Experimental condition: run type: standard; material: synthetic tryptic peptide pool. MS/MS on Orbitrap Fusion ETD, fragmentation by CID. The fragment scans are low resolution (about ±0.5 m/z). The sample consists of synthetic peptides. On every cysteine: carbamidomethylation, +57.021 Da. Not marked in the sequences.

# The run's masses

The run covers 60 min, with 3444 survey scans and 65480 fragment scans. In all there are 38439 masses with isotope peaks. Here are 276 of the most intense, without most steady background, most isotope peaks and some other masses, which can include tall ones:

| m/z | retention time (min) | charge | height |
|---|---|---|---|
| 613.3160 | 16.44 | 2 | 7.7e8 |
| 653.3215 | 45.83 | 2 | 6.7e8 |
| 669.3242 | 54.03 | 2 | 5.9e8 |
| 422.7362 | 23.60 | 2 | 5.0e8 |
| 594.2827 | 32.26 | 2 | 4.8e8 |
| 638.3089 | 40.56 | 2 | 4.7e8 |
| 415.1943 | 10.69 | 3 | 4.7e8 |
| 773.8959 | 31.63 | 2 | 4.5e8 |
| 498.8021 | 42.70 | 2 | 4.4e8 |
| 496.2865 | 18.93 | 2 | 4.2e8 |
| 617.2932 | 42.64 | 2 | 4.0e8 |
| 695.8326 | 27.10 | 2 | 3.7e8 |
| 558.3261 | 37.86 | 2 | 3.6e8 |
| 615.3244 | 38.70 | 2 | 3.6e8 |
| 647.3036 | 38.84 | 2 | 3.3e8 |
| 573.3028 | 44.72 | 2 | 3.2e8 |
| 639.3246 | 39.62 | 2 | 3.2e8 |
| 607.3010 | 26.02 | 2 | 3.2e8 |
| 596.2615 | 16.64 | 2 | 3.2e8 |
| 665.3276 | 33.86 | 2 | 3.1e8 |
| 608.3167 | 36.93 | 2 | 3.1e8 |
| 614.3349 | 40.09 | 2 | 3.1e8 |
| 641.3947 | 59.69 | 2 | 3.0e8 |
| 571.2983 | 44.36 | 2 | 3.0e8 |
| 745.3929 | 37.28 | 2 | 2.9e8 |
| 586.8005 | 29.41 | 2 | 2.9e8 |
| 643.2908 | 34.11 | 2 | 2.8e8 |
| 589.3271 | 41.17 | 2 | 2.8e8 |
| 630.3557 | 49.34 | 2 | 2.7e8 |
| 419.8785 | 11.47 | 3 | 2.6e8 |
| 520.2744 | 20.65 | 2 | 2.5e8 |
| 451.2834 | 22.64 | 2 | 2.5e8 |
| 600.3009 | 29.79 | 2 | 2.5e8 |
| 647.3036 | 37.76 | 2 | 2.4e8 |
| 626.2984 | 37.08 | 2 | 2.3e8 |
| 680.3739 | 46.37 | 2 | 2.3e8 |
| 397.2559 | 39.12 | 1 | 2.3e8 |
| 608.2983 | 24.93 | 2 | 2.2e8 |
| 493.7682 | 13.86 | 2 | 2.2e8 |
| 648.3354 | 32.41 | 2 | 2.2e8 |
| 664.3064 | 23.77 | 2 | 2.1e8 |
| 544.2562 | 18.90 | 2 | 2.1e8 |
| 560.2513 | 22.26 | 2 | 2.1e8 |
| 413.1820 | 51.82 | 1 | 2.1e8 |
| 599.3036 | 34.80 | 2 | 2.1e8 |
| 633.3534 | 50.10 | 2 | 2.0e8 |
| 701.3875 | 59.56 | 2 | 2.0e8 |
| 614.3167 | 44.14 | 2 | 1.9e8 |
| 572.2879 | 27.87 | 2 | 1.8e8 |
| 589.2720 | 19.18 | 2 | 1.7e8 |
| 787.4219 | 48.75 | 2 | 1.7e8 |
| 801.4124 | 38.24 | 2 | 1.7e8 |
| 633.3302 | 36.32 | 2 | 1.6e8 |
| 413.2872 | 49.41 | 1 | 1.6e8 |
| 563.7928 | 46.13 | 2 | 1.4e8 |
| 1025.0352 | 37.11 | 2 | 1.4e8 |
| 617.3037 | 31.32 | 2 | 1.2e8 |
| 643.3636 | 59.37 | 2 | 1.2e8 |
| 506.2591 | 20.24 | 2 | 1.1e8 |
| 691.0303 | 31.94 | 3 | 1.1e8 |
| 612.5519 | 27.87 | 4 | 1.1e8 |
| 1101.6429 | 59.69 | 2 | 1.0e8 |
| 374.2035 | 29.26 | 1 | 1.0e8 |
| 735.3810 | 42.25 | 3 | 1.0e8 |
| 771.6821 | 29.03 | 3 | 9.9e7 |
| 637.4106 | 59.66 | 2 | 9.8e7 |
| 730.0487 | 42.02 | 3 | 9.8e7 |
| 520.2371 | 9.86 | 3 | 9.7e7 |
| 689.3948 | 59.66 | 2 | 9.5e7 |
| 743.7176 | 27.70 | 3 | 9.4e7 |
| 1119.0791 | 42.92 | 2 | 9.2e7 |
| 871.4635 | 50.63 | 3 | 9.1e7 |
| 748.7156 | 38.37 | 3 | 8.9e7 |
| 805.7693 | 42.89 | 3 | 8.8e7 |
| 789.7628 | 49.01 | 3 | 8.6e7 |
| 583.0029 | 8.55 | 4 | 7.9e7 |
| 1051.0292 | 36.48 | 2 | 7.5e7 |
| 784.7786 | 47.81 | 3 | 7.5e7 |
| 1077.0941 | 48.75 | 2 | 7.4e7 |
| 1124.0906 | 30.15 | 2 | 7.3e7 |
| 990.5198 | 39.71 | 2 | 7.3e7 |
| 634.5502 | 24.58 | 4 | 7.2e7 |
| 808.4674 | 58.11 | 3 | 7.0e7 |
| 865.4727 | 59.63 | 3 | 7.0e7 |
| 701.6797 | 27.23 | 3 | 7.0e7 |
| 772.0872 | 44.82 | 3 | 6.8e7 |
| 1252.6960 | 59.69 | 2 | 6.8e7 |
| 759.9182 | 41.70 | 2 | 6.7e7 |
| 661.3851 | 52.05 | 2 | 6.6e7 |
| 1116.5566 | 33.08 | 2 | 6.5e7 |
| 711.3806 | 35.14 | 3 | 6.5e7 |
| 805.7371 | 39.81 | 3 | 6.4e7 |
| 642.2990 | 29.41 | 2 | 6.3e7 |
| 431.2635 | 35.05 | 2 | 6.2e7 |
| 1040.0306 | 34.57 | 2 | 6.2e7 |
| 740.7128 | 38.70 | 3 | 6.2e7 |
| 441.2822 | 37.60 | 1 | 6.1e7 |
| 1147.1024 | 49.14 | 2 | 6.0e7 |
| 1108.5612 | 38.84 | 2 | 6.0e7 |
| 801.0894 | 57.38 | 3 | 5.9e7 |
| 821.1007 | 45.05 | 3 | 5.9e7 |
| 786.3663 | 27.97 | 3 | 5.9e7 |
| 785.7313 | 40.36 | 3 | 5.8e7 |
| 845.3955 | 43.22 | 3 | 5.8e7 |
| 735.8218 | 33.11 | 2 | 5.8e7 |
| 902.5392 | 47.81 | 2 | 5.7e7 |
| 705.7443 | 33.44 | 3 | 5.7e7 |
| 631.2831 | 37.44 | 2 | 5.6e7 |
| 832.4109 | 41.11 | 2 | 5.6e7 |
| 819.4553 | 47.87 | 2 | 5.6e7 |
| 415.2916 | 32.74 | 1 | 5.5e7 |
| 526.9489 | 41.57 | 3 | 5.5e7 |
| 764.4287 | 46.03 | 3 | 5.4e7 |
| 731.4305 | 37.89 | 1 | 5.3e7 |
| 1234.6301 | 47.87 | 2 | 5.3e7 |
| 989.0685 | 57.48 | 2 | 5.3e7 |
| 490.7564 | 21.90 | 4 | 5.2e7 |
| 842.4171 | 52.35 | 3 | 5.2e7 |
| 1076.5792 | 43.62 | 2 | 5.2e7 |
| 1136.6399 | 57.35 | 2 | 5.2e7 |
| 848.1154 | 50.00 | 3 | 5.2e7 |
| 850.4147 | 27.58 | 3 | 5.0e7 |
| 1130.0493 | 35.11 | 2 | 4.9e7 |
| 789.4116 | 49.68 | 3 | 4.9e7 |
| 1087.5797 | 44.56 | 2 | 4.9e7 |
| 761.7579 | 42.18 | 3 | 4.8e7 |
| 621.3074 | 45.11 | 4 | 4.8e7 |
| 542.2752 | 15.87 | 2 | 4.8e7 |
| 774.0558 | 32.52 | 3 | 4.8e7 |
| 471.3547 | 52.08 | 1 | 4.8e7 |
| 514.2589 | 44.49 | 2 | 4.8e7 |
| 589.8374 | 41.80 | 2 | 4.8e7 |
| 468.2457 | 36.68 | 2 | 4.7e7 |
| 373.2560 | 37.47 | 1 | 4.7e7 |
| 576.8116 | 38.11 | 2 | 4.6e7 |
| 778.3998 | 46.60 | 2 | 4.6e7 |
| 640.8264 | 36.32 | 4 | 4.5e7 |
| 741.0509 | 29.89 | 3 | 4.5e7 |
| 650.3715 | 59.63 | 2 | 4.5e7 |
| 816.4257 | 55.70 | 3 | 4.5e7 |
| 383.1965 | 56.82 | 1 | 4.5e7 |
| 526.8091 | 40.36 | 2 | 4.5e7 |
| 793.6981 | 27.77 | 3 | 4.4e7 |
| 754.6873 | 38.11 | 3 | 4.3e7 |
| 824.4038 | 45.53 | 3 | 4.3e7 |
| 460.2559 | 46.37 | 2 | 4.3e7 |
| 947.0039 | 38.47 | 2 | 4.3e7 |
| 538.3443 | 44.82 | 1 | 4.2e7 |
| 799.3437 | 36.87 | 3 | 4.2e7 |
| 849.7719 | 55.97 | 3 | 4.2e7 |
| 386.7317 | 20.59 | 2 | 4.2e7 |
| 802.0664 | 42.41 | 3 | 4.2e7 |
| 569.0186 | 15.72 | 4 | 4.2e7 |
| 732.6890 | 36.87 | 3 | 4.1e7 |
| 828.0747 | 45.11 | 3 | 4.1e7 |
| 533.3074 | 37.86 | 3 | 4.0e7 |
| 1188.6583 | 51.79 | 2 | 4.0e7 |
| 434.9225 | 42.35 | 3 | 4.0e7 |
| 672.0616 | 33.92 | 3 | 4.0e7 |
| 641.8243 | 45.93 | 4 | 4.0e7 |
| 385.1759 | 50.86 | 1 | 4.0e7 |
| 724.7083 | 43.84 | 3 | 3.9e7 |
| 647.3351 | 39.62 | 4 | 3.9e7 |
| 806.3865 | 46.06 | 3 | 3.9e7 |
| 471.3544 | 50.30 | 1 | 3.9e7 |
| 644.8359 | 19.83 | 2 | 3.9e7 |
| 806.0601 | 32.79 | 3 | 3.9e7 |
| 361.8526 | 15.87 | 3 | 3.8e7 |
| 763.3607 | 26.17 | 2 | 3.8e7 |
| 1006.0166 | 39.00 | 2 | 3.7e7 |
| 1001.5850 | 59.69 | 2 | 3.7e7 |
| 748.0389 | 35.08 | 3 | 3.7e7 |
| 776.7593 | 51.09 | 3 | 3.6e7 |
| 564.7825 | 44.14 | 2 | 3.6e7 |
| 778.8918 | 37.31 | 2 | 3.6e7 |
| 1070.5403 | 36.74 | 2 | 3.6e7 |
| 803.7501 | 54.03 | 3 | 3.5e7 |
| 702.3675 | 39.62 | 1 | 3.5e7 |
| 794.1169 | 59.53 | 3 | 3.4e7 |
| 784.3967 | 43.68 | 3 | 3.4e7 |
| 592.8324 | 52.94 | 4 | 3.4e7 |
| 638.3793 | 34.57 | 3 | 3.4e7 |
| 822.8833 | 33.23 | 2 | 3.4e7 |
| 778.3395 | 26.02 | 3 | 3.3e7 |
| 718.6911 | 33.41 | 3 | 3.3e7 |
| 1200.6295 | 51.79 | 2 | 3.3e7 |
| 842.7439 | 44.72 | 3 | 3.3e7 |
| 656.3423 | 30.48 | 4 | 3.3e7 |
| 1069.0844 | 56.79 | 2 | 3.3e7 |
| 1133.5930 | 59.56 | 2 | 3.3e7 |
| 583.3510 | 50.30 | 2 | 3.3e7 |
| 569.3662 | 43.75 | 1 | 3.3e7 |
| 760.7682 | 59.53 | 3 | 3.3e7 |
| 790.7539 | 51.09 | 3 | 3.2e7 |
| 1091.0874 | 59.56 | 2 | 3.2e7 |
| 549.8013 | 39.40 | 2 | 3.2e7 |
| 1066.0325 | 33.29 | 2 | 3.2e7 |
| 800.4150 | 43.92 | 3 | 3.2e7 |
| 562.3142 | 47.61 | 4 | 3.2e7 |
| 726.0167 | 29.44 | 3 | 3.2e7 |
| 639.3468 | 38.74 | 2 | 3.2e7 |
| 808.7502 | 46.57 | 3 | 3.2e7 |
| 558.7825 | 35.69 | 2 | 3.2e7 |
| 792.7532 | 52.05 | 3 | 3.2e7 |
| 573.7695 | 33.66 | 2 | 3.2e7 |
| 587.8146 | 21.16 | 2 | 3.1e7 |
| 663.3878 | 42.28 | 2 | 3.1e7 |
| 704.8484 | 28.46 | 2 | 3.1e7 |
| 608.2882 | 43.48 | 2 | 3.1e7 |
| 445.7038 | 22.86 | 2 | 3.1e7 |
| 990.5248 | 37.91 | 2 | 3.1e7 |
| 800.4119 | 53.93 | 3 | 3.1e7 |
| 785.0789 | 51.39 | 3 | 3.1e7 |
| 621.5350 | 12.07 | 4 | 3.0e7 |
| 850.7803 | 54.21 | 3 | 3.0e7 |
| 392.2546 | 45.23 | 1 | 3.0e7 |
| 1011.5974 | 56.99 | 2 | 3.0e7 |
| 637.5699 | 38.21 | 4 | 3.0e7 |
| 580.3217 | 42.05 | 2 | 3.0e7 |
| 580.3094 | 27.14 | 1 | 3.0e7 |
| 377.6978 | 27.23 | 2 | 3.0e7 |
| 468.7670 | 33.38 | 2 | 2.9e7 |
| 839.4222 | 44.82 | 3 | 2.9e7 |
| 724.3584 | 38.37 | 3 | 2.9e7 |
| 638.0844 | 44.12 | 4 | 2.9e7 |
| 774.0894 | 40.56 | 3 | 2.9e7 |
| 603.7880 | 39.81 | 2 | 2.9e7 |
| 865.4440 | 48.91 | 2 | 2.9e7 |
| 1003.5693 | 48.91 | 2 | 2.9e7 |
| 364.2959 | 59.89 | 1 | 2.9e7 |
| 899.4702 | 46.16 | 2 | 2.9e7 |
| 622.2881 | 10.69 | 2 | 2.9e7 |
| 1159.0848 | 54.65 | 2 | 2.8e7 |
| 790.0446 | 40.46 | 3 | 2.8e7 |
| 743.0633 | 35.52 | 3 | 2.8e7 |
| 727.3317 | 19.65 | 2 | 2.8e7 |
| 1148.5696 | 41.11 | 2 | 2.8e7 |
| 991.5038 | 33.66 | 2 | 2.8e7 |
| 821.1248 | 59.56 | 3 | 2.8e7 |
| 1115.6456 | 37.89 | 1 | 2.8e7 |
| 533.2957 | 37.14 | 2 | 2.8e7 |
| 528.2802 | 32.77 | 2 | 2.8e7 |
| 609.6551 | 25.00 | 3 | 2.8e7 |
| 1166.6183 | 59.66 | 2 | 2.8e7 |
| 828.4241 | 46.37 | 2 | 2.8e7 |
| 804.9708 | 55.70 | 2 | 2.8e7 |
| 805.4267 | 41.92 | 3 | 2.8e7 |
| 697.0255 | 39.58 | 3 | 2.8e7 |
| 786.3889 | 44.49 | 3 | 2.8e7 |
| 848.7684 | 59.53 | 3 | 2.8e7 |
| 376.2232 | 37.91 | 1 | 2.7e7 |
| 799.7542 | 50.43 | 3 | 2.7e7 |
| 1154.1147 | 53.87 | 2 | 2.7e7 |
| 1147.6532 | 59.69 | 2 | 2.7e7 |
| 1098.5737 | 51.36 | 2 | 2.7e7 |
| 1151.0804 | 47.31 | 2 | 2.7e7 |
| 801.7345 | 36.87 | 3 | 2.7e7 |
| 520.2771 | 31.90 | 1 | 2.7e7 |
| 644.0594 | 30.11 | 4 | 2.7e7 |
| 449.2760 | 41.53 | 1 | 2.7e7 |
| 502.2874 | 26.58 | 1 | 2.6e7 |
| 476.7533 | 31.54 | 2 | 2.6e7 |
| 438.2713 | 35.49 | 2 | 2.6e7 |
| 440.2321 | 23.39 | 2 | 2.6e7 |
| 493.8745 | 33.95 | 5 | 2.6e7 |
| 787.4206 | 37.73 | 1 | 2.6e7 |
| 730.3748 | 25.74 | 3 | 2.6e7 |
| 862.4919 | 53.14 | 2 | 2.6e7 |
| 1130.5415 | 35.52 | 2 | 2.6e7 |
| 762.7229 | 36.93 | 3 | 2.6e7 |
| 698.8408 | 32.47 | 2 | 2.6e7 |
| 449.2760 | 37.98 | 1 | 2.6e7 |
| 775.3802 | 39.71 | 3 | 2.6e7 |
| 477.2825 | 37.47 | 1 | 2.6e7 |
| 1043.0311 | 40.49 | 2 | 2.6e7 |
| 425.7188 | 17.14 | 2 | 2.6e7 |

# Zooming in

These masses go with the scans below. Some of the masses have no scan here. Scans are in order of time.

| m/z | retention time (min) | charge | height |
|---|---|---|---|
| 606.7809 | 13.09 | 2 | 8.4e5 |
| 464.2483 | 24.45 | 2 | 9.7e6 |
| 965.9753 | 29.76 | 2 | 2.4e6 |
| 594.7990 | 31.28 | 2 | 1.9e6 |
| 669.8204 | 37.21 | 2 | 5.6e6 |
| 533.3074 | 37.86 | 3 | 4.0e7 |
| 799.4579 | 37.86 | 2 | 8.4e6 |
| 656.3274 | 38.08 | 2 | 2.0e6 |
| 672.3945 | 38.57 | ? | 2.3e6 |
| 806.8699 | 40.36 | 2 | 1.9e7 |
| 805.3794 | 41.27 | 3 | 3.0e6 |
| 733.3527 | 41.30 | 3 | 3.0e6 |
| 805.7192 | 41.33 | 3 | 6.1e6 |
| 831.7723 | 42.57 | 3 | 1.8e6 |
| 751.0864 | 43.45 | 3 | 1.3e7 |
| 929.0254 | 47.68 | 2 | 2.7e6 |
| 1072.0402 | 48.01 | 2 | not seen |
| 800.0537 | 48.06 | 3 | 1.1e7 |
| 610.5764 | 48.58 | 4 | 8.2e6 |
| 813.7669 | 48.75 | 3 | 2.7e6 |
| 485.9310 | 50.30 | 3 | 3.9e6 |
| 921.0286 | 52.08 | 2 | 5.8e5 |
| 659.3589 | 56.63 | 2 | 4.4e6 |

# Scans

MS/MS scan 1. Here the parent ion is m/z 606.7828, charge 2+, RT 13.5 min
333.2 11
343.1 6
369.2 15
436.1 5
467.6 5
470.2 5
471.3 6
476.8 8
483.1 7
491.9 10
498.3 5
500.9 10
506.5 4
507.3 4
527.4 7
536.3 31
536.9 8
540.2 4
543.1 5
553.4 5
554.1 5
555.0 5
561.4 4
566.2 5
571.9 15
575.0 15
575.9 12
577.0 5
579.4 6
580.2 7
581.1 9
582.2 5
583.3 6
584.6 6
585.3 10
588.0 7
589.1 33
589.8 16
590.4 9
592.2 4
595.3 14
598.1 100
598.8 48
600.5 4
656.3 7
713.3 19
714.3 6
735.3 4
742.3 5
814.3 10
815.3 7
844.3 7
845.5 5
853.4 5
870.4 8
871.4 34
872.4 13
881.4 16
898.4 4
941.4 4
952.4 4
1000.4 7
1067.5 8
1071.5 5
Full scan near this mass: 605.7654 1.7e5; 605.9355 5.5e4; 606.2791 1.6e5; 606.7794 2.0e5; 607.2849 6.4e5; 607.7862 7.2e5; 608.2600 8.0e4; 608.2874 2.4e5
Assignment: EAAAGAEDEPPR, 90%
Matched peaks: [(598.1, "precursor-H2O++"), (369.2, "y3"), (595.3, "y5-H2O"), (870.4, "y8"), (844.3, "b9"), (343.1, "b4"), (742.3, "y6"), (498.3, "y4"), (853.4, "y8-NH3"), (845.5, "b9 isotope")]

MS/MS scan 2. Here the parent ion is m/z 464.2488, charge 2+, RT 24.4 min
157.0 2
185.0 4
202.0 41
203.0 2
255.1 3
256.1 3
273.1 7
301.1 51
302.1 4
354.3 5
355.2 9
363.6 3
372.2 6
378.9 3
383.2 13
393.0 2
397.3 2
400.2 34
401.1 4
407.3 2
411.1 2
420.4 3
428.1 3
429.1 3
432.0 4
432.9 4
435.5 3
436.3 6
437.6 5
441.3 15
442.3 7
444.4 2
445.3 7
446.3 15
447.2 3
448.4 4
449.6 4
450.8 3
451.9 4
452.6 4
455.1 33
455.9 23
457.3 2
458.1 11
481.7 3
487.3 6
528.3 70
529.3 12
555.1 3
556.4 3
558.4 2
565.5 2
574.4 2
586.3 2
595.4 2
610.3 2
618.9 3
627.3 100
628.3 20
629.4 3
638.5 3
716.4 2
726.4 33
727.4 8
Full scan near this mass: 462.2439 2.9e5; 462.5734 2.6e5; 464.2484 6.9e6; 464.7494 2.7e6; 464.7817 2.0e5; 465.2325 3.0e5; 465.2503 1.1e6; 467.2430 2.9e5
Assignment: SNVVSSVVH, 99%
Matched peaks: [(627.3, "y6"), (528.3, "y5"), (301.1, "b3"), (202.0, "b2"), (400.2, "b4"), (726.4, "y7"), (455.1, "precursor-H2O++"), (628.3, "y6 isotope"), (441.3, "y4"), (383.2, "b4-NH3"), (529.3, "y5 isotope"), (727.4, "y7 isotope"), (273.1, "a3"), (487.3, "b5"), (354.3, "y3"), (401.1, "b4 isotope"), (185.0, "b2-NH3"), (255.1, "y2")]

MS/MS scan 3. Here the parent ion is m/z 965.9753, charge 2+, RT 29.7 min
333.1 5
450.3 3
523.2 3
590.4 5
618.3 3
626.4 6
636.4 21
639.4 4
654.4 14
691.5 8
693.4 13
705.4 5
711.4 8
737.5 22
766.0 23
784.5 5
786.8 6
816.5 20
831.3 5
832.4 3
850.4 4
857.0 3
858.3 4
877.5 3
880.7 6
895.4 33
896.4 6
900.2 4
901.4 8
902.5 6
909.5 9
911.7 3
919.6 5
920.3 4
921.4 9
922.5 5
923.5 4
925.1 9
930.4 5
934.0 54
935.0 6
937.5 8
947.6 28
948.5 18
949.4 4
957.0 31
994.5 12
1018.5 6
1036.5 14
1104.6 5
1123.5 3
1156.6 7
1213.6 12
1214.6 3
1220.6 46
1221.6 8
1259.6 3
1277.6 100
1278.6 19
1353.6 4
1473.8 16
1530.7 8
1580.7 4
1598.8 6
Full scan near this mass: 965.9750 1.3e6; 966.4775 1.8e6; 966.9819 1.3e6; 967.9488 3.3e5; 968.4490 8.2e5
Assignment: ETGPVGLPGEVGM[Oxidation]TGSIGEK, 85%
Matched peaks: [(1277.6, "y13"), (895.4, "y9"), (957.0, "precursor-H2O++"), (636.4, "b7-H2O"), (1278.6, "y13 isotope"), (1036.5, "b11"), (654.4, "b7"), (994.5, "y10"), (909.5, "a10"), (901.4, "y19++"), (937.5, "b10"), (691.5, "y7"), (1598.8, "b17"), (1018.5, "b11-H2O"), (626.4, "a7"), (896.4, "y9 isotope"), (590.4, "y6"), (919.6, "b10-H2O"), (333.1, "y3"), (1580.7, "b17-H2O"), (639.4, "y13++"), (1259.6, "y13-H2O"), (1123.5, "y11"), (523.2, "b6-H2O")]

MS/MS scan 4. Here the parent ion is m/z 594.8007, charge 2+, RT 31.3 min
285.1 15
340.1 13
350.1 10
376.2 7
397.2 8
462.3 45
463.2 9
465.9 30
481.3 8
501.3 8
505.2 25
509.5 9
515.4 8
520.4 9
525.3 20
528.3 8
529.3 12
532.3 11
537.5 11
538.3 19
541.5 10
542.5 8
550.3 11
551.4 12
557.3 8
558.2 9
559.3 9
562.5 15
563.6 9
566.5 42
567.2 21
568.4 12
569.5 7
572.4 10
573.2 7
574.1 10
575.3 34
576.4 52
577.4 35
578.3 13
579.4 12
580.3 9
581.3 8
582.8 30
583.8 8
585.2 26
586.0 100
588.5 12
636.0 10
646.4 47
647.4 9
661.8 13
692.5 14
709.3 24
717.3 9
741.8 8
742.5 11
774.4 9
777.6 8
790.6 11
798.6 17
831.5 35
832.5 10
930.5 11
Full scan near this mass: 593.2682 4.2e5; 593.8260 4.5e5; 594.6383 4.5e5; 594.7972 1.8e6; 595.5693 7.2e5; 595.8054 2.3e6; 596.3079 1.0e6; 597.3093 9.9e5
Assignment: EEVGQAIWEK, 99%
Matched peaks: [(586.0, "precursor-H2O++"), (646.4, "y5"), (462.3, "y3"), (831.5, "y7"), (575.3, "y4"), (465.9, "y8++"), (709.3, "b7-H2O"), (525.3, "b5-H2O"), (340.1, "b3-H2O"), (930.5, "y8"), (832.5, "y7 isotope"), (647.4, "y5 isotope"), (463.2, "y3 isotope"), (774.4, "y6"), (397.2, "b4-H2O"), (557.3, "y4-H2O")]

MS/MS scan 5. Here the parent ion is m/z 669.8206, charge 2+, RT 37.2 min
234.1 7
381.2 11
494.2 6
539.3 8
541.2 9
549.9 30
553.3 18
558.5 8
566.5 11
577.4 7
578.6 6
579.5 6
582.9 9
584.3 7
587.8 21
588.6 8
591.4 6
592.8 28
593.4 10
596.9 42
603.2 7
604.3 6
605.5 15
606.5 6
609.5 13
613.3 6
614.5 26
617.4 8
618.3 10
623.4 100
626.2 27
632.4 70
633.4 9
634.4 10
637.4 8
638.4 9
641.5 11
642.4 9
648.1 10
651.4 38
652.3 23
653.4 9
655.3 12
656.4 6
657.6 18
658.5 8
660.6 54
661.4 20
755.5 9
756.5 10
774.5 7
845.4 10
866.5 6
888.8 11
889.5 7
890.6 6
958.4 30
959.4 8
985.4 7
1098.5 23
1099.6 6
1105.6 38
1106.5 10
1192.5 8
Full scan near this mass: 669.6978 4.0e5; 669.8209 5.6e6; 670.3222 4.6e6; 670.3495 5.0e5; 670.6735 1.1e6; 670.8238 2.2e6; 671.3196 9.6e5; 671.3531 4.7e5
Assignment: SSHPTYTALFSAG, 99%
Matched peaks: [(632.4, "b12++"), (660.6, "precursor-H2O++"), (596.9, "b11++"), (1105.6, "b10"), (958.4, "b9"), (626.2, "y12++"), (553.3, "b10++"), (655.3, "b6-H2O"), (381.2, "y4"), (845.4, "b8"), (756.5, "b7-H2O"), (1106.5, "b10 isotope"), (582.9, "y11++"), (1192.5, "b11"), (959.4, "b9 isotope"), (617.4, "y12-H2O++"), (234.1, "y3"), (774.5, "b7"), (494.2, "y5"), (656.4, "b6-H2O isotope")]

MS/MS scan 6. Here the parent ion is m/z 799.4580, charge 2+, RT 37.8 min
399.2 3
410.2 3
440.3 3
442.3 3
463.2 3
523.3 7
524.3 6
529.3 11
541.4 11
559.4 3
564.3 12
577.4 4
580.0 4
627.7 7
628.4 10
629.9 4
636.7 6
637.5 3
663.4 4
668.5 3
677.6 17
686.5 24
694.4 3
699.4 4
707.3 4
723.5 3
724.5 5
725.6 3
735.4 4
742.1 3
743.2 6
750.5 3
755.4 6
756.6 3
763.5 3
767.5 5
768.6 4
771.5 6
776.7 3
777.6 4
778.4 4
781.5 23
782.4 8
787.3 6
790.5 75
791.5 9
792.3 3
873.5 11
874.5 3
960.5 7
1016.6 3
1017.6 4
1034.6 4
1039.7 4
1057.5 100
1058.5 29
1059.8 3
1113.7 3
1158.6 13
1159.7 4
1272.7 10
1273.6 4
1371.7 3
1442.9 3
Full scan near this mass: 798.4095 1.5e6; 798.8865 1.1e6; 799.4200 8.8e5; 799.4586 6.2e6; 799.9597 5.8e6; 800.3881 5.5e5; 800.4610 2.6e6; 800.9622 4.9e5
Assignment: ILVNTPSPLVTGLHH, 99%
Matched peaks: [(1057.5, "y10"), (790.5, "precursor-H2O++"), (1058.5, "y10 isotope"), (686.5, "y13++"), (677.6, "y13-H2O++"), (1158.6, "y11"), (564.3, "y5"), (529.3, "y10++"), (541.4, "b5"), (873.5, "y8"), (1272.7, "y12"), (523.3, "b5-H2O"), (960.5, "y9"), (1034.6, "b10"), (1273.6, "y12 isotope"), (707.3, "b7-H2O"), (663.4, "y6"), (1017.6, "b10-NH3"), (1159.7, "y11 isotope"), (1016.6, "b10-H2O"), (440.3, "b4"), (463.2, "y4"), (874.5, "y8 isotope"), (1371.7, "y13"), (1442.9, "b14")]

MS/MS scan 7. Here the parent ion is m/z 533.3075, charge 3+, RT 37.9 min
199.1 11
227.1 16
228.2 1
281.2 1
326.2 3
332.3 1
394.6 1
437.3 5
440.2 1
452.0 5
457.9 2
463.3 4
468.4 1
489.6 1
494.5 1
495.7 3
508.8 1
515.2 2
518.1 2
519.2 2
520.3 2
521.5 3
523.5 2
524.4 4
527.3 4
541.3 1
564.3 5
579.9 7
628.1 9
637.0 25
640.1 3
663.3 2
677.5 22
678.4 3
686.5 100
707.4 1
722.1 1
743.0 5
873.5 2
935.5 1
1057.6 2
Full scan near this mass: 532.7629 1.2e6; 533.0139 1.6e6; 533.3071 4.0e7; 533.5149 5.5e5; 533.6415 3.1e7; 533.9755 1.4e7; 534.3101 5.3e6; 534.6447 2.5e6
The same neutral mass as scan 6, at another charge and at about the same time. The peaks in common include that scan's b4, b5, y4, y5, y6, y8, y10 and y13++.
Assignment: ILVNTPSPLVTGLHH, 99%
Matched peaks: [(686.5, "y13++"), (637.0, "y12++"), (677.5, "y13-H2O++"), (227.1, "b2"), (199.1, "a2"), (628.1, "y12-H2O++"), (579.9, "y11++"), (437.3, "y8++"), (743.0, "y14++"), (564.3, "y5"), (527.3, "precursor-H2O+++"), (463.3, "y4"), (524.4, "b5-NH3"), (326.2, "b3"), (495.7, "y14+++"), (663.3, "y6"), (457.9, "y13+++"), (520.3, "y10-H2O++"), (1057.6, "y10"), (873.5, "y8"), (935.5, "b9"), (440.2, "b4"), (541.3, "b5")]

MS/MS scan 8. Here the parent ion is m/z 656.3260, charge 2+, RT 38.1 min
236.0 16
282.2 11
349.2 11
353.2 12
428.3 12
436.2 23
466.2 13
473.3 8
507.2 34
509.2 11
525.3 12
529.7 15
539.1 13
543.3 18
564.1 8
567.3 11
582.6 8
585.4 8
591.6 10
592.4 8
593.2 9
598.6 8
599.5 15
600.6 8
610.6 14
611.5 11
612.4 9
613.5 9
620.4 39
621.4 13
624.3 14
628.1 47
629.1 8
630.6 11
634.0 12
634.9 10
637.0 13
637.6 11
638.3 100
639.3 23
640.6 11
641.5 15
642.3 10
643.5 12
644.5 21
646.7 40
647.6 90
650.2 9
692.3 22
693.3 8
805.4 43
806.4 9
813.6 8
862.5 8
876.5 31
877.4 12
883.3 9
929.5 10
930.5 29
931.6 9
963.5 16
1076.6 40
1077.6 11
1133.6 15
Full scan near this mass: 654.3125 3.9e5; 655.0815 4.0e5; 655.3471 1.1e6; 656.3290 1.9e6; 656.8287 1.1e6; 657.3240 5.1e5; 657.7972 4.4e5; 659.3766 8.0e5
Assignment: HNLNNVIASLGC, 99%
Matched peaks: [(647.6, "precursor-H2O++"), (805.4, "b7"), (1076.6, "b10"), (620.4, "y6"), (507.2, "y5"), (876.5, "b8"), (436.2, "y4"), (692.3, "b6"), (963.5, "b9"), (236.0, "y2"), (1133.6, "b11"), (621.4, "y6 isotope"), (877.4, "b8 isotope"), (349.2, "y3"), (1077.6, "b10 isotope"), (929.5, "y9-H2O"), (593.2, "b5"), (806.4, "b7 isotope"), (693.3, "b6 isotope"), (473.3, "b9-H2O++")]

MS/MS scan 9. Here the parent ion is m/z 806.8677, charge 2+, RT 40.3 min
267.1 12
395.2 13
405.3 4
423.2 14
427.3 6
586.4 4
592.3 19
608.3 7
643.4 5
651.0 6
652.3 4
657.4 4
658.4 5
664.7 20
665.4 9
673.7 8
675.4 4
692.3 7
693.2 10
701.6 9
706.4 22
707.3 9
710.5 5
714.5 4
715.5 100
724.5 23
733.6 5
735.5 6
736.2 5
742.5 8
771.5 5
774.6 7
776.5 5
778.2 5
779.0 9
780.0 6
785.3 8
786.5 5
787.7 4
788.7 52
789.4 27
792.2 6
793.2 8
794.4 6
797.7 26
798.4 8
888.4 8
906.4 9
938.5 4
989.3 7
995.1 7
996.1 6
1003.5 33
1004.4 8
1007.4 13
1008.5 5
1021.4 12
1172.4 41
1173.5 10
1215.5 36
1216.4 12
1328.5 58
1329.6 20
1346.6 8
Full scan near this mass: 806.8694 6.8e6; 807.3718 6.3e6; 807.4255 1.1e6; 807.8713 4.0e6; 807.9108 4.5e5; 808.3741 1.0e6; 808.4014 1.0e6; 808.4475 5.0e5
Assignment: EPTIPHACDPDLTF, 99%
Matched peaks: [(715.5, "b13-H2O++"), (1328.5, "b12-H2O"), (1172.4, "y10"), (1215.5, "b11-H2O"), (1003.5, "b9-H2O"), (797.7, "precursor-H2O++"), (724.5, "b13++"), (1329.6, "b12-H2O isotope"), (592.3, "y5"), (423.2, "b4-H2O"), (267.1, "y2"), (1021.4, "b9"), (1216.4, "b11-H2O isotope"), (1173.5, "y10 isotope"), (906.4, "b8"), (707.3, "y6"), (1004.4, "b9-H2O isotope"), (888.4, "b8-H2O"), (1346.6, "b12"), (742.5, "y13++"), (643.4, "y11++"), (657.4, "b6-H2O"), (675.4, "b6")]

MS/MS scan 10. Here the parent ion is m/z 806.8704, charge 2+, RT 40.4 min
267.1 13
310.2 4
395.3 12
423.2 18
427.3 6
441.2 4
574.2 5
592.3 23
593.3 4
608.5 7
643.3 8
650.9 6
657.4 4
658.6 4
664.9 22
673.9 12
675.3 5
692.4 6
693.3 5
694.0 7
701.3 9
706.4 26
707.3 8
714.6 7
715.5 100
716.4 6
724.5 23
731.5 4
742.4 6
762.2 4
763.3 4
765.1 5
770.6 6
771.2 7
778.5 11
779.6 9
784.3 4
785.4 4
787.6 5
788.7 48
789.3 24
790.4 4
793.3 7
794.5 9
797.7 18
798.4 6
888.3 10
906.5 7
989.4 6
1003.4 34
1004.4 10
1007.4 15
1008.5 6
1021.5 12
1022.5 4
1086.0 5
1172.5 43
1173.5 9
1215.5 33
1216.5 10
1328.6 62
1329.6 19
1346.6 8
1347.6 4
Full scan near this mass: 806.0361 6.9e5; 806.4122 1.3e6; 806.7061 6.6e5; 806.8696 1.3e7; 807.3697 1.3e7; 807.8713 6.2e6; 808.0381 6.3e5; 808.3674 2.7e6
The same precursor as scan 9 and at about the same time. Recurring here: that scan's b9, b12, b13++, y2, y5, y10, y11++ and y13++.
Assignment: EPTIPHACDPDLTF, 99%
Matched peaks: [(715.5, "b13-H2O++"), (1328.6, "b12-H2O"), (1172.5, "y10"), (1003.4, "b9-H2O"), (1215.5, "b11-H2O"), (592.3, "y5"), (724.5, "b13++"), (1329.6, "b12-H2O isotope"), (797.7, "precursor-H2O++"), (423.2, "b4-H2O"), (267.1, "y2"), (1021.5, "b9"), (673.9, "b12++"), (1216.5, "b11-H2O isotope"), (1004.4, "b9-H2O isotope"), (888.3, "b8-H2O"), (1173.5, "y10 isotope"), (1346.6, "b12"), (643.3, "y11++"), (906.5, "b8"), (694.0, "y12++"), (742.4, "y13++"), (574.2, "y5-H2O"), (675.3, "b6"), (1347.6, "b12 isotope"), (657.4, "b6-H2O"), (310.2, "b3-H2O"), (593.3, "y5 isotope"), (1022.5, "b9 isotope"), (441.2, "b4")]

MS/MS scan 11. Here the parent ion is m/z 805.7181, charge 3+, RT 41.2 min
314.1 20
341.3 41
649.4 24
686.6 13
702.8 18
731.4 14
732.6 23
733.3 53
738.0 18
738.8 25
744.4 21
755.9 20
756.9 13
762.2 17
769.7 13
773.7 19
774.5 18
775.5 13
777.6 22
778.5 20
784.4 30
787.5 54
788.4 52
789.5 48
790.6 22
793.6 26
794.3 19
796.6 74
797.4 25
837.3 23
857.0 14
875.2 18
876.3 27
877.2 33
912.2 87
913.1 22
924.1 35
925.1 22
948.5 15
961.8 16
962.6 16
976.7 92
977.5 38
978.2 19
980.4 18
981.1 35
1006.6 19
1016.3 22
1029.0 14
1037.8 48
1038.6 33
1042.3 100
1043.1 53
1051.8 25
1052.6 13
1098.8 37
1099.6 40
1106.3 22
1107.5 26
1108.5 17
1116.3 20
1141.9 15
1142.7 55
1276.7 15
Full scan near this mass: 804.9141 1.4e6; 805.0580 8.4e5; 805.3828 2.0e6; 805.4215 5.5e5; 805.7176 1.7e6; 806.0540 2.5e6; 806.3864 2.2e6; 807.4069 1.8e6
Assignment: MSLMEAQIDTNVEHM[Oxidation]IVDPPK at M+1, 75%; alternatively MSLMEAQ[Deamidated]IDTNVEHM[Oxidation]IVDPPK, 10%
A deamidated peptide is hard to tell from a heavier isotope of the unmodified one.
Matched peaks for the leading candidate: [(1042.3, "y18++"), (976.7, "y17++"), (912.2, "y16++"), (1037.8, "b18++"), (341.3, "y3"), (1098.8, "y19++"), (876.3, "y15++ or a8"), (755.9, "y13++"), (314.1, "b3-H2O"), (980.4, "b17++")]

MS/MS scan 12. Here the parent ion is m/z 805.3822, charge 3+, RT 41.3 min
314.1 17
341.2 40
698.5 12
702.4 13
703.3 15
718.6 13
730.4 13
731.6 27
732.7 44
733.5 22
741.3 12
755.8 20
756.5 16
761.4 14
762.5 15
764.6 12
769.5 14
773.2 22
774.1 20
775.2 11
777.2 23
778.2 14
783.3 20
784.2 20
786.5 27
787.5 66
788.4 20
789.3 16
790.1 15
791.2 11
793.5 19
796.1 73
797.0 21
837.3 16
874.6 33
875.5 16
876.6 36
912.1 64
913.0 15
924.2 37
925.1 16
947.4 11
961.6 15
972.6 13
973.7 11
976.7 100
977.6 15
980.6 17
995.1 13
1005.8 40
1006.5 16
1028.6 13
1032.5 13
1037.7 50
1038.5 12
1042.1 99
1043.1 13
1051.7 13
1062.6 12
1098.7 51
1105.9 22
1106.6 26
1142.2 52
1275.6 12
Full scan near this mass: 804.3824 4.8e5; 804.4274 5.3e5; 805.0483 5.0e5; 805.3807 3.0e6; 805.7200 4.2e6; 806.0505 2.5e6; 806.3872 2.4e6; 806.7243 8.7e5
Assignment: MSLMEAQIDTNVEHM[Oxidation]IVDPPK, 98%
Matched peaks: [(976.7, "y17++"), (1042.1, "y18++"), (912.1, "y16++"), (1142.2, "y20++"), (1098.7, "y19++"), (1037.7, "b18++"), (732.7, "y19+++"), (341.2, "y3"), (876.6, "y15++"), (314.1, "b3-H2O"), (1028.6, "b18-H2O++"), (698.5, "y12++")]

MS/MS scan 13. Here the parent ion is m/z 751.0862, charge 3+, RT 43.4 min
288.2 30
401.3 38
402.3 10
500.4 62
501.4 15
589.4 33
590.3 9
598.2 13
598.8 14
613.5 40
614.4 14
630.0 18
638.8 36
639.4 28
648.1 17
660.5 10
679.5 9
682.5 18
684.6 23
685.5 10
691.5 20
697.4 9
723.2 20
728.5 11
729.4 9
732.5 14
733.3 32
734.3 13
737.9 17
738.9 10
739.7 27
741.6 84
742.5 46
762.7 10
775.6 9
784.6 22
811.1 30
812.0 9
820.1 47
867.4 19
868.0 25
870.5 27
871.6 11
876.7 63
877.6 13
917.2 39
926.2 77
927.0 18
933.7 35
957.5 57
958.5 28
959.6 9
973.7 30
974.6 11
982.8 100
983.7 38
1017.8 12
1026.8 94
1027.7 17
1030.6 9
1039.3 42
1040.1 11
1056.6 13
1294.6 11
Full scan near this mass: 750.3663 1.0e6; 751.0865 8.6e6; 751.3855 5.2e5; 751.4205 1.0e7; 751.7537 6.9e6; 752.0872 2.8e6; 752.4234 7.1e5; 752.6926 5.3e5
Assignment: AQSVTQLGSHVSVSEGALVLLR, 99%
Matched peaks: [(982.8, "b20++ or y19++"), (1026.8, "y20++"), (741.6, "y7"), (926.2, "b19++"), (876.7, "b18++"), (500.4, "y4"), (957.5, "y9"), (820.1, "b17++"), (742.5, "y7 isotope"), (1039.3, "b21++"), (613.5, "y5"), (917.2, "b19-H2O++"), (401.3, "y3"), (933.7, "y18++"), (589.4, "b12-H2O++ or y17+++"), (288.2, "y2"), (973.7, "b20-H2O++"), (811.1, "b17-H2O++"), (958.5, "y9 isotope"), (870.5, "y8"), (684.6, "y6"), (784.6, "b16++"), (691.5, "b14++"), (648.1, "b13++"), (501.4, "y4 isotope"), (614.4, "y5 isotope"), (1056.6, "y10"), (598.2, "b12++ or b6-NH3"), (1294.6, "b13"), (871.6, "y8 isotope"), (728.5, "b7"), (685.5, "y6 isotope"), (402.3, "y3 isotope"), (762.7, "y15++"), (775.6, "b16-H2O++")]

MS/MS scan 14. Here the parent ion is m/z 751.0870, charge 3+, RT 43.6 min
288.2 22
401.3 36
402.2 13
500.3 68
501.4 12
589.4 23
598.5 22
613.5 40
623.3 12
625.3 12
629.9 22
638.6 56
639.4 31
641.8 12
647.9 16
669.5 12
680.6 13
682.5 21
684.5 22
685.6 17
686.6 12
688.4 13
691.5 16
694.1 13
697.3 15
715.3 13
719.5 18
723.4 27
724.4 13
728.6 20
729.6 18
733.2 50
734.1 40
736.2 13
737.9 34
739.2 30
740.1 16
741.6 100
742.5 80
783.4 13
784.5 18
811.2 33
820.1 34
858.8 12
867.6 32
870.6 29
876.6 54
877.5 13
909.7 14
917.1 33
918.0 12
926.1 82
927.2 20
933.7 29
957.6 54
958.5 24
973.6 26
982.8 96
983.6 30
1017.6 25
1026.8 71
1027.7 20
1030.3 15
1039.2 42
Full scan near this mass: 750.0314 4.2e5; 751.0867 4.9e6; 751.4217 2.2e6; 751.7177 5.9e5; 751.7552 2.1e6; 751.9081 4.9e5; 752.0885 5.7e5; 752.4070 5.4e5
Same precursor as scan 13 and at about the same time. Shared peaks include scan 13's y4, y5, y6, y7, y8, y9, y18++ and y20++.
Assignment: AQSVTQLGSHVSVSEGALVLLR, 99%
Matched peaks: [(741.6, "y7"), (982.8, "b20++"), (926.1, "b19++"), (1026.8, "y20++"), (500.3, "y4"), (957.6, "y9"), (876.6, "b18++"), (1039.2, "b21++"), (613.5, "y5"), (401.3, "y3"), (820.1, "b17++"), (917.1, "b19-H2O++"), (870.6, "y8"), (933.7, "y18++"), (973.6, "b20-H2O++"), (958.5, "y9 isotope"), (589.4, "b12-H2O++ or y17+++"), (288.2, "y2"), (684.5, "y6"), (598.5, "b12++"), (728.6, "b7"), (784.5, "b16++"), (647.9, "b13++"), (691.5, "b14++"), (402.2, "y3 isotope"), (501.4, "y4 isotope")]

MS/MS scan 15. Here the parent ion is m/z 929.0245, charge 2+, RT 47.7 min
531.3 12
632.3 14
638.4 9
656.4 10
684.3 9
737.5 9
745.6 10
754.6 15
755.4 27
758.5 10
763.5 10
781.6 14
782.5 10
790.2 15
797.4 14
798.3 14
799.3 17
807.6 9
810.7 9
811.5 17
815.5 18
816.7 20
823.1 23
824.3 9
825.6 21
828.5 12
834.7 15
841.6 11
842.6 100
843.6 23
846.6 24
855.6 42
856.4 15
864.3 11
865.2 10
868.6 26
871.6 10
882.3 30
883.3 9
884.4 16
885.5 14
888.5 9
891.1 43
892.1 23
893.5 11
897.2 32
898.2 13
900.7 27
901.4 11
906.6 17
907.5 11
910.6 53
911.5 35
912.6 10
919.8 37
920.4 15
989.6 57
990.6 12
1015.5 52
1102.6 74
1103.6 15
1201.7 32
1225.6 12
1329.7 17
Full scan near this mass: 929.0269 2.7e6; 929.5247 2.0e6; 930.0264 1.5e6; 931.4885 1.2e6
Assignment: LVEGEQVLM[Oxidation]PITSIALK, 99%
Matched peaks: [(842.6, "y8"), (1102.6, "y10"), (989.6, "y9"), (1015.5, "b9"), (919.8, "precursor-H2O++"), (1201.7, "y11"), (755.4, "b7"), (868.6, "b8"), (843.6, "y8 isotope"), (823.1, "y15++"), (1329.7, "y12"), (1103.6, "y10 isotope"), (632.3, "y6"), (531.3, "y5"), (990.6, "y9 isotope"), (1225.6, "b11"), (745.6, "y7"), (758.5, "y14++"), (656.4, "b6 or y12-H2O++"), (737.5, "b7-H2O"), (638.4, "b6-H2O")]

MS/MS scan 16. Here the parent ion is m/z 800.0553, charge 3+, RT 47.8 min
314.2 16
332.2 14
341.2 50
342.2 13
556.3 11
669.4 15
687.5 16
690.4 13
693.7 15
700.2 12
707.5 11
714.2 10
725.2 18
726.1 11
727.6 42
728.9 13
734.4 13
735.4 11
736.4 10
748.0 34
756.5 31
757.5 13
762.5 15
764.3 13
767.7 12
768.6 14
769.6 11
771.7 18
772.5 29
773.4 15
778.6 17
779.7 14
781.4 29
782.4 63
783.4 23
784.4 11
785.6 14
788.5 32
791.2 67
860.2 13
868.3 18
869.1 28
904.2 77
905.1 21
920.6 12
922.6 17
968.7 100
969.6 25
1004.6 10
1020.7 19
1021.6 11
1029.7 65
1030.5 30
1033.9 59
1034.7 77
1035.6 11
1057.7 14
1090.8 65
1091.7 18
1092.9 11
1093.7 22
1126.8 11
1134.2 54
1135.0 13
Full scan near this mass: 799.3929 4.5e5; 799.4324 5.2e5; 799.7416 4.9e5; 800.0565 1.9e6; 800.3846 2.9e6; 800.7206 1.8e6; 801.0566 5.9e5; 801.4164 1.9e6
Against scan 12, this peptide measures about 15.98 Da lighter. Shared peaks include scan 12's y3. Shifted by that mass, divided by the ion's charge: that scan's b18++ to 1029.7, y12++ to 690.4, y15++ to 868.3, y17++ to 968.7, y18++ to 1033.9.
Assignment: MSLMEAQIDTNVEHMIVDPPK, 99%
Matched peaks: [(968.7, "y17++"), (904.2, "y16++ or b8"), (791.2, "b7"), (1029.7, "b18++"), (1090.8, "y19++"), (1033.9, "y18++"), (1134.2, "y20++"), (341.2, "y3"), (727.6, "y19+++"), (748.0, "y13++"), (756.5, "y20+++"), (781.4, "y7-H2O"), (868.3, "y15++"), (922.6, "b16++"), (332.2, "b3 or b6++"), (690.4, "y12++"), (1126.8, "b20++")]

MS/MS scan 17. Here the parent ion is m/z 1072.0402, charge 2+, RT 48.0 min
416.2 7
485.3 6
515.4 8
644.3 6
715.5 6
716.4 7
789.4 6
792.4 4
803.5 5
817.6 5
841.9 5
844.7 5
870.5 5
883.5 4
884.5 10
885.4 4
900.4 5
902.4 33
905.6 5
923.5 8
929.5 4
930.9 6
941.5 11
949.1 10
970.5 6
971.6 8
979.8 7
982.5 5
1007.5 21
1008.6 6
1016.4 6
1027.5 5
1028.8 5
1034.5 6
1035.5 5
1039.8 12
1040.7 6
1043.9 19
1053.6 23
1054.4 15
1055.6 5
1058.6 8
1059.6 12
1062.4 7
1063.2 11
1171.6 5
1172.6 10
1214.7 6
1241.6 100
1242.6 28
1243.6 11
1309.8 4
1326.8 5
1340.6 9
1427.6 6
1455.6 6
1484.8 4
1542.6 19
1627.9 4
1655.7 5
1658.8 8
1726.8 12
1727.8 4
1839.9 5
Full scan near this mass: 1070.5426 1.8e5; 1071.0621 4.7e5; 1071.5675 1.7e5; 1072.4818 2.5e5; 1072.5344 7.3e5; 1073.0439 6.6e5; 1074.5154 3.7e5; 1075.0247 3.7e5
Assignment: FVIQISDVPQSSEDIYFR, 99%
Matched peaks: [(1241.6, "y10"), (902.4, "b8"), (1242.6, "y10 isotope"), (1542.6, "y13"), (1063.2, "precursor-H2O++"), (949.1, "y16++"), (884.5, "b8-H2O"), (1340.6, "y11"), (971.6, "a9"), (1658.8, "b15"), (1016.4, "y8"), (1455.6, "y12"), (485.3, "y3"), (1214.7, "b11"), (1655.7, "y14"), (803.5, "b7"), (982.5, "b9-NH3"), (929.5, "y7")]

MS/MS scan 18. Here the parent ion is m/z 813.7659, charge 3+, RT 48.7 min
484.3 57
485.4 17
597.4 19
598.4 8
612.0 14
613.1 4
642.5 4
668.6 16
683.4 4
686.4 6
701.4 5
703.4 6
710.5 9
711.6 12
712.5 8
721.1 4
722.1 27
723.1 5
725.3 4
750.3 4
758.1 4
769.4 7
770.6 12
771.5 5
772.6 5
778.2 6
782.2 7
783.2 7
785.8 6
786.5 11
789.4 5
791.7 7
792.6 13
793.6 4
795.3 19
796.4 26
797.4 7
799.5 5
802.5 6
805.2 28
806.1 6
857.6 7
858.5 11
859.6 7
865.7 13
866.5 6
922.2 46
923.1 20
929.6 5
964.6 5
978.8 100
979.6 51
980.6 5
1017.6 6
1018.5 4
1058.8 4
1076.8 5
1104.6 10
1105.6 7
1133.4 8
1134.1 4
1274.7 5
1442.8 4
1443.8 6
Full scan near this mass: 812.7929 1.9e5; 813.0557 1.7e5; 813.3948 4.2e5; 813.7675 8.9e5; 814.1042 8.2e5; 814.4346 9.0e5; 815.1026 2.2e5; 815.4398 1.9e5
Assignment: RHLSQSPDTEALSCFLIPVLR, 99%
Matched peaks: [(978.8, "b17++"), (484.3, "y4"), (922.2, "b16++"), (597.4, "y5"), (485.4, "y4 isotope"), (668.6, "b12++"), (612.0, "b11++"), (865.7, "b15++"), (711.6, "b13++"), (1104.6, "y9"), (710.5, "y6"), (598.4, "y5 isotope"), (1133.4, "b20++ or y20-H2O++"), (1105.6, "y9 isotope"), (857.6, "y7"), (1017.6, "y8"), (1076.8, "b19++"), (789.4, "b7-NH3"), (1018.5, "y8 isotope")]

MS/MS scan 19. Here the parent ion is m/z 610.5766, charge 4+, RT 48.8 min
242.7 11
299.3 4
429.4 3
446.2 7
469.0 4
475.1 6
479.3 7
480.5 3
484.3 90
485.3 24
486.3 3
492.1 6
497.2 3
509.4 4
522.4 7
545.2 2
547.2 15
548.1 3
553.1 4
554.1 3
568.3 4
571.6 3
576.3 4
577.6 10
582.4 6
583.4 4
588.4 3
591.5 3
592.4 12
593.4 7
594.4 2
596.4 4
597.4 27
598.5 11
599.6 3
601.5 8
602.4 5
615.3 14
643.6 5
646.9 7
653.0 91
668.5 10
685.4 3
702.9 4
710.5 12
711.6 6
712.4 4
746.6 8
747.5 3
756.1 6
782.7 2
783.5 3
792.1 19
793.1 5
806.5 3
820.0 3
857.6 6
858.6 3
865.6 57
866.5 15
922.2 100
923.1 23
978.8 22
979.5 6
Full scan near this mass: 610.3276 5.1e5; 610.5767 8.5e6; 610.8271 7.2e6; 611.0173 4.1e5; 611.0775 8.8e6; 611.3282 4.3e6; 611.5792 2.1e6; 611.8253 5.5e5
The same neutral mass as scan 18, in a different charge state and at about the same time. Recurring here: that scan's b12++, b15++, b16++, b17++, y4, y5, y6 and y7.
Assignment: RHLSQSPDTEALSCFLIPVLR, 99%
Matched peaks: [(922.2, "b16++"), (653.0, "b17+++"), (484.3, "y4"), (865.6, "b15++"), (597.4, "y5"), (485.3, "y4 isotope"), (978.8, "b17++"), (792.1, "b14++"), (615.3, "b16+++"), (710.5, "y6"), (598.5, "y5 isotope"), (242.7, "y4++"), (668.5, "b12++"), (577.6, "b15+++"), (711.6, "y6 isotope"), (857.6, "y7"), (576.3, "b10++"), (858.6, "y7 isotope"), (806.5, "b7")]

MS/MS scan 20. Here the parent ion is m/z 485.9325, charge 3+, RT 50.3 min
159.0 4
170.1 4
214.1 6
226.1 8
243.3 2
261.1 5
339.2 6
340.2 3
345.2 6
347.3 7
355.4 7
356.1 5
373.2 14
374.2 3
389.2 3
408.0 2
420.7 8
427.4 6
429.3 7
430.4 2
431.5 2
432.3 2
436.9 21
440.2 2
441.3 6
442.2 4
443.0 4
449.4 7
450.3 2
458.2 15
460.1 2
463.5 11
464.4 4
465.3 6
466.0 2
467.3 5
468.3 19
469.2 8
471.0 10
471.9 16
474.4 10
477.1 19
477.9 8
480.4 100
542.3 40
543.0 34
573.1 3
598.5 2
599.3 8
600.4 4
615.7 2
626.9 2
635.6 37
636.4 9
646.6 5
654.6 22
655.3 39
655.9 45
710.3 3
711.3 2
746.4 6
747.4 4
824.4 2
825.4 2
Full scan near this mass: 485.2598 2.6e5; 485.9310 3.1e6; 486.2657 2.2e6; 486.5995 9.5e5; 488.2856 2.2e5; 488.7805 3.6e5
Assignment: WWSLHFLPKLE, 99%
Matched peaks: [(480.4, "precursor-H2O+++"), (542.3, "y9++"), (655.3, "b10++"), (635.6, "y10++"), (436.9, "b10+++"), (468.3, "y4-H2O"), (373.2, "b2"), (469.2, "y4-H2O isotope"), (599.3, "y5"), (746.4, "y6"), (345.2, "a2"), (261.1, "y2"), (600.4, "y5 isotope"), (374.2, "b2 isotope"), (710.3, "b5"), (389.2, "y3"), (460.1, "b3")]

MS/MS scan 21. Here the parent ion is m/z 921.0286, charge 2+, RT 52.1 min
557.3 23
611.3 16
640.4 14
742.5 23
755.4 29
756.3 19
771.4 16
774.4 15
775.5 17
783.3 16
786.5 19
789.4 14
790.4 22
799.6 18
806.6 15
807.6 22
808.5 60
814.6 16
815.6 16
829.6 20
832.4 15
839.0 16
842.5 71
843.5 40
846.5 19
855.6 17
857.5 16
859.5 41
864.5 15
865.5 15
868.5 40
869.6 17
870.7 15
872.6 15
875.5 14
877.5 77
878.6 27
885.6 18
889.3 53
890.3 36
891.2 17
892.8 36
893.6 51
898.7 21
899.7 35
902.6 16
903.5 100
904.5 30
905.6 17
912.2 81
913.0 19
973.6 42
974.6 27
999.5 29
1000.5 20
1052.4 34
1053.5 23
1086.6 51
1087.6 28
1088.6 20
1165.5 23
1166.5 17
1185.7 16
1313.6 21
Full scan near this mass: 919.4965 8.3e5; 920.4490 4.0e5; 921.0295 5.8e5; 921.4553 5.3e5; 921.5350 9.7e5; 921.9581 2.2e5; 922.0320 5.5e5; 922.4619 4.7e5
Relative to scan 15, this peptide measures about 15.99 Da lighter. The peaks in common include that scan's b7, b8 and y8. Moved by the same mass: that scan's b9 to 999.5, y9 to 973.6, y10 to 1086.6, y11 to 1185.7.
Assignment: LVEGEQVLMPITSIALK, 90%
Matched peaks: [(912.2, "precursor-H2O++"), (842.5, "y8"), (1086.6, "y10"), (973.6, "y9"), (868.5, "b8"), (843.5, "y8 isotope"), (999.5, "b9"), (755.4, "b7"), (1087.6, "y10 isotope"), (974.6, "y9 isotope"), (1000.5, "b9 isotope"), (869.6, "b8 isotope"), (1185.7, "y11"), (864.5, "y16++")]

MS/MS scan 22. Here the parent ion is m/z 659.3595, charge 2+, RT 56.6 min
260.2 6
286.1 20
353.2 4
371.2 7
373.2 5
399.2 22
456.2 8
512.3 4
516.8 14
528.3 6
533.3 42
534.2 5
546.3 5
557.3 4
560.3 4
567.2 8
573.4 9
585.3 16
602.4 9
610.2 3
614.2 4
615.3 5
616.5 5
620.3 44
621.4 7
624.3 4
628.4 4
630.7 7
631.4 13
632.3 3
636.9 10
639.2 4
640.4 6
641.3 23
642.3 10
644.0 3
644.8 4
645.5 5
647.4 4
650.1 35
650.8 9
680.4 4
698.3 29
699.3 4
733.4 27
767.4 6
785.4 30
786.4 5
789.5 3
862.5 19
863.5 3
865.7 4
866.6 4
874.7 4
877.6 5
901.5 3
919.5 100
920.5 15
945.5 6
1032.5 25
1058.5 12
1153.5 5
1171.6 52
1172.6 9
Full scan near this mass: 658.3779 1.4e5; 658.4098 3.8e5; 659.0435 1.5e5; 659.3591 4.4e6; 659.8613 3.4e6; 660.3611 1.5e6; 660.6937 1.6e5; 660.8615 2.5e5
Assignment: GDIIGELSCLLK, 99%
Matched peaks: [(919.5, "y8"), (1171.6, "b11"), (620.3, "y5"), (533.3, "y4"), (650.1, "precursor-H2O++"), (785.4, "b8"), (698.3, "b7"), (733.4, "y6"), (1032.5, "y9"), (399.2, "b4"), (286.1, "b3"), (862.5, "y7"), (585.3, "b6"), (920.5, "y8 isotope"), (516.8, "y9++"), (1058.5, "b10"), (573.4, "y10++"), (1172.6, "b11 isotope"), (602.4, "y5-H2O"), (456.2, "b5"), (567.2, "b6-H2O"), (371.2, "a4"), (621.4, "y5 isotope"), (767.4, "b8-H2O"), (945.5, "b9"), (260.2, "y2"), (373.2, "y3"), (534.2, "y4 isotope"), (786.4, "b8 isotope"), (1153.5, "b11-H2O"), (680.4, "b7-H2O"), (557.3, "a6"), (699.3, "b7 isotope"), (901.5, "y8-H2O"), (863.5, "y7 isotope")]

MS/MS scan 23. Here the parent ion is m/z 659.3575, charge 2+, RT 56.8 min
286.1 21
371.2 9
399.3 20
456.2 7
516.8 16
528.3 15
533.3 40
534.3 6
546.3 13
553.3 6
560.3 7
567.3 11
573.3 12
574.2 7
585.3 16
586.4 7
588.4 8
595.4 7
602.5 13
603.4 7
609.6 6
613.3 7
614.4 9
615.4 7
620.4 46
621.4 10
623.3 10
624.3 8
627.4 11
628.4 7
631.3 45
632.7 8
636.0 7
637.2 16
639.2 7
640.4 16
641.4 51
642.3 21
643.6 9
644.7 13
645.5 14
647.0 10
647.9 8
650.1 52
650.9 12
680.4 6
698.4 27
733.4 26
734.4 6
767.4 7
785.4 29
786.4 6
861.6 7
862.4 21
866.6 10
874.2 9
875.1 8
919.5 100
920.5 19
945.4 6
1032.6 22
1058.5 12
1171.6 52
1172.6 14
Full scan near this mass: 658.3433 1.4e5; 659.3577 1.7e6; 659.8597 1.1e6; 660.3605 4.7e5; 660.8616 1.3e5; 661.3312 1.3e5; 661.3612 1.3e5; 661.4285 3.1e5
Same precursor as scan 22 and at about the same time. Shared peaks include scan 22's y4, y5, y6, y7, y8, y9, y9++ and y10++.
Assignment: GDIIGELSCLLK, 99%
Matched peaks: [(919.5, "y8"), (1171.6, "b11"), (650.1, "precursor-H2O++"), (620.4, "y5"), (631.3, "y11++"), (533.3, "y4"), (785.4, "b8"), (698.4, "b7"), (733.4, "y6"), (1032.6, "y9"), (862.4, "y7"), (286.1, "b3"), (399.3, "b4"), (920.5, "y8 isotope"), (585.3, "b6"), (516.8, "y9++"), (1172.6, "b11 isotope"), (573.3, "y10++"), (1058.5, "b10"), (567.3, "b6-H2O"), (621.4, "y5 isotope"), (371.2, "a4"), (456.2, "b5"), (767.4, "b8-H2O"), (586.4, "b6 isotope"), (534.3, "y4 isotope"), (786.4, "b8 isotope"), (680.4, "b7-H2O"), (945.4, "b9"), (734.4, "y6 isotope")]

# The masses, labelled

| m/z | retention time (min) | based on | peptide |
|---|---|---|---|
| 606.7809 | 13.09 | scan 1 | EAAAGAEDEPPR |
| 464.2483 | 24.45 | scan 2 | SNVVSSVVH |
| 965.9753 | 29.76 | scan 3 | ETGPVGLPGEVGM[Oxidation]TGSIGEK |
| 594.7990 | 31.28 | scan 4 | EEVGQAIWEK |
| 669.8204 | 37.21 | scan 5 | SSHPTYTALFSAG |
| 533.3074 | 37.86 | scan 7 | ILVNTPSPLVTGLHH |
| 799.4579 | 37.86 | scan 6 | ILVNTPSPLVTGLHH |
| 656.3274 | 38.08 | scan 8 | HNLNNVIASLGC |
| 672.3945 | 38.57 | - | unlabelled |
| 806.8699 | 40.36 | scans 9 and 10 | EPTIPHACDPDLTF |
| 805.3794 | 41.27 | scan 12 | MSLMEAQIDTNVEHM[Oxidation]IVDPPK |
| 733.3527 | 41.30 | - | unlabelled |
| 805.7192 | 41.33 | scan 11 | MSLMEAQIDTNVEHM[Oxidation]IVDPPK at M+1 (uncertain) |
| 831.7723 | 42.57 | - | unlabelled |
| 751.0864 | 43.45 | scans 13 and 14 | AQSVTQLGSHVSVSEGALVLLR |
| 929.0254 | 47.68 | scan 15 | LVEGEQVLM[Oxidation]PITSIALK |
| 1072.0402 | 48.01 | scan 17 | FVIQISDVPQSSEDIYFR |
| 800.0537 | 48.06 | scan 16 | MSLMEAQIDTNVEHMIVDPPK |
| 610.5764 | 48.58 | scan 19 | RHLSQSPDTEALSCFLIPVLR |
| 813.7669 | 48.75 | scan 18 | RHLSQSPDTEALSCFLIPVLR |
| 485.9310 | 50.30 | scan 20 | WWSLHFLPKLE |
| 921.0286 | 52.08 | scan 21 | LVEGEQVLMPITSIALK |
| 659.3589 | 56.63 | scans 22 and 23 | GDIIGELSCLLK |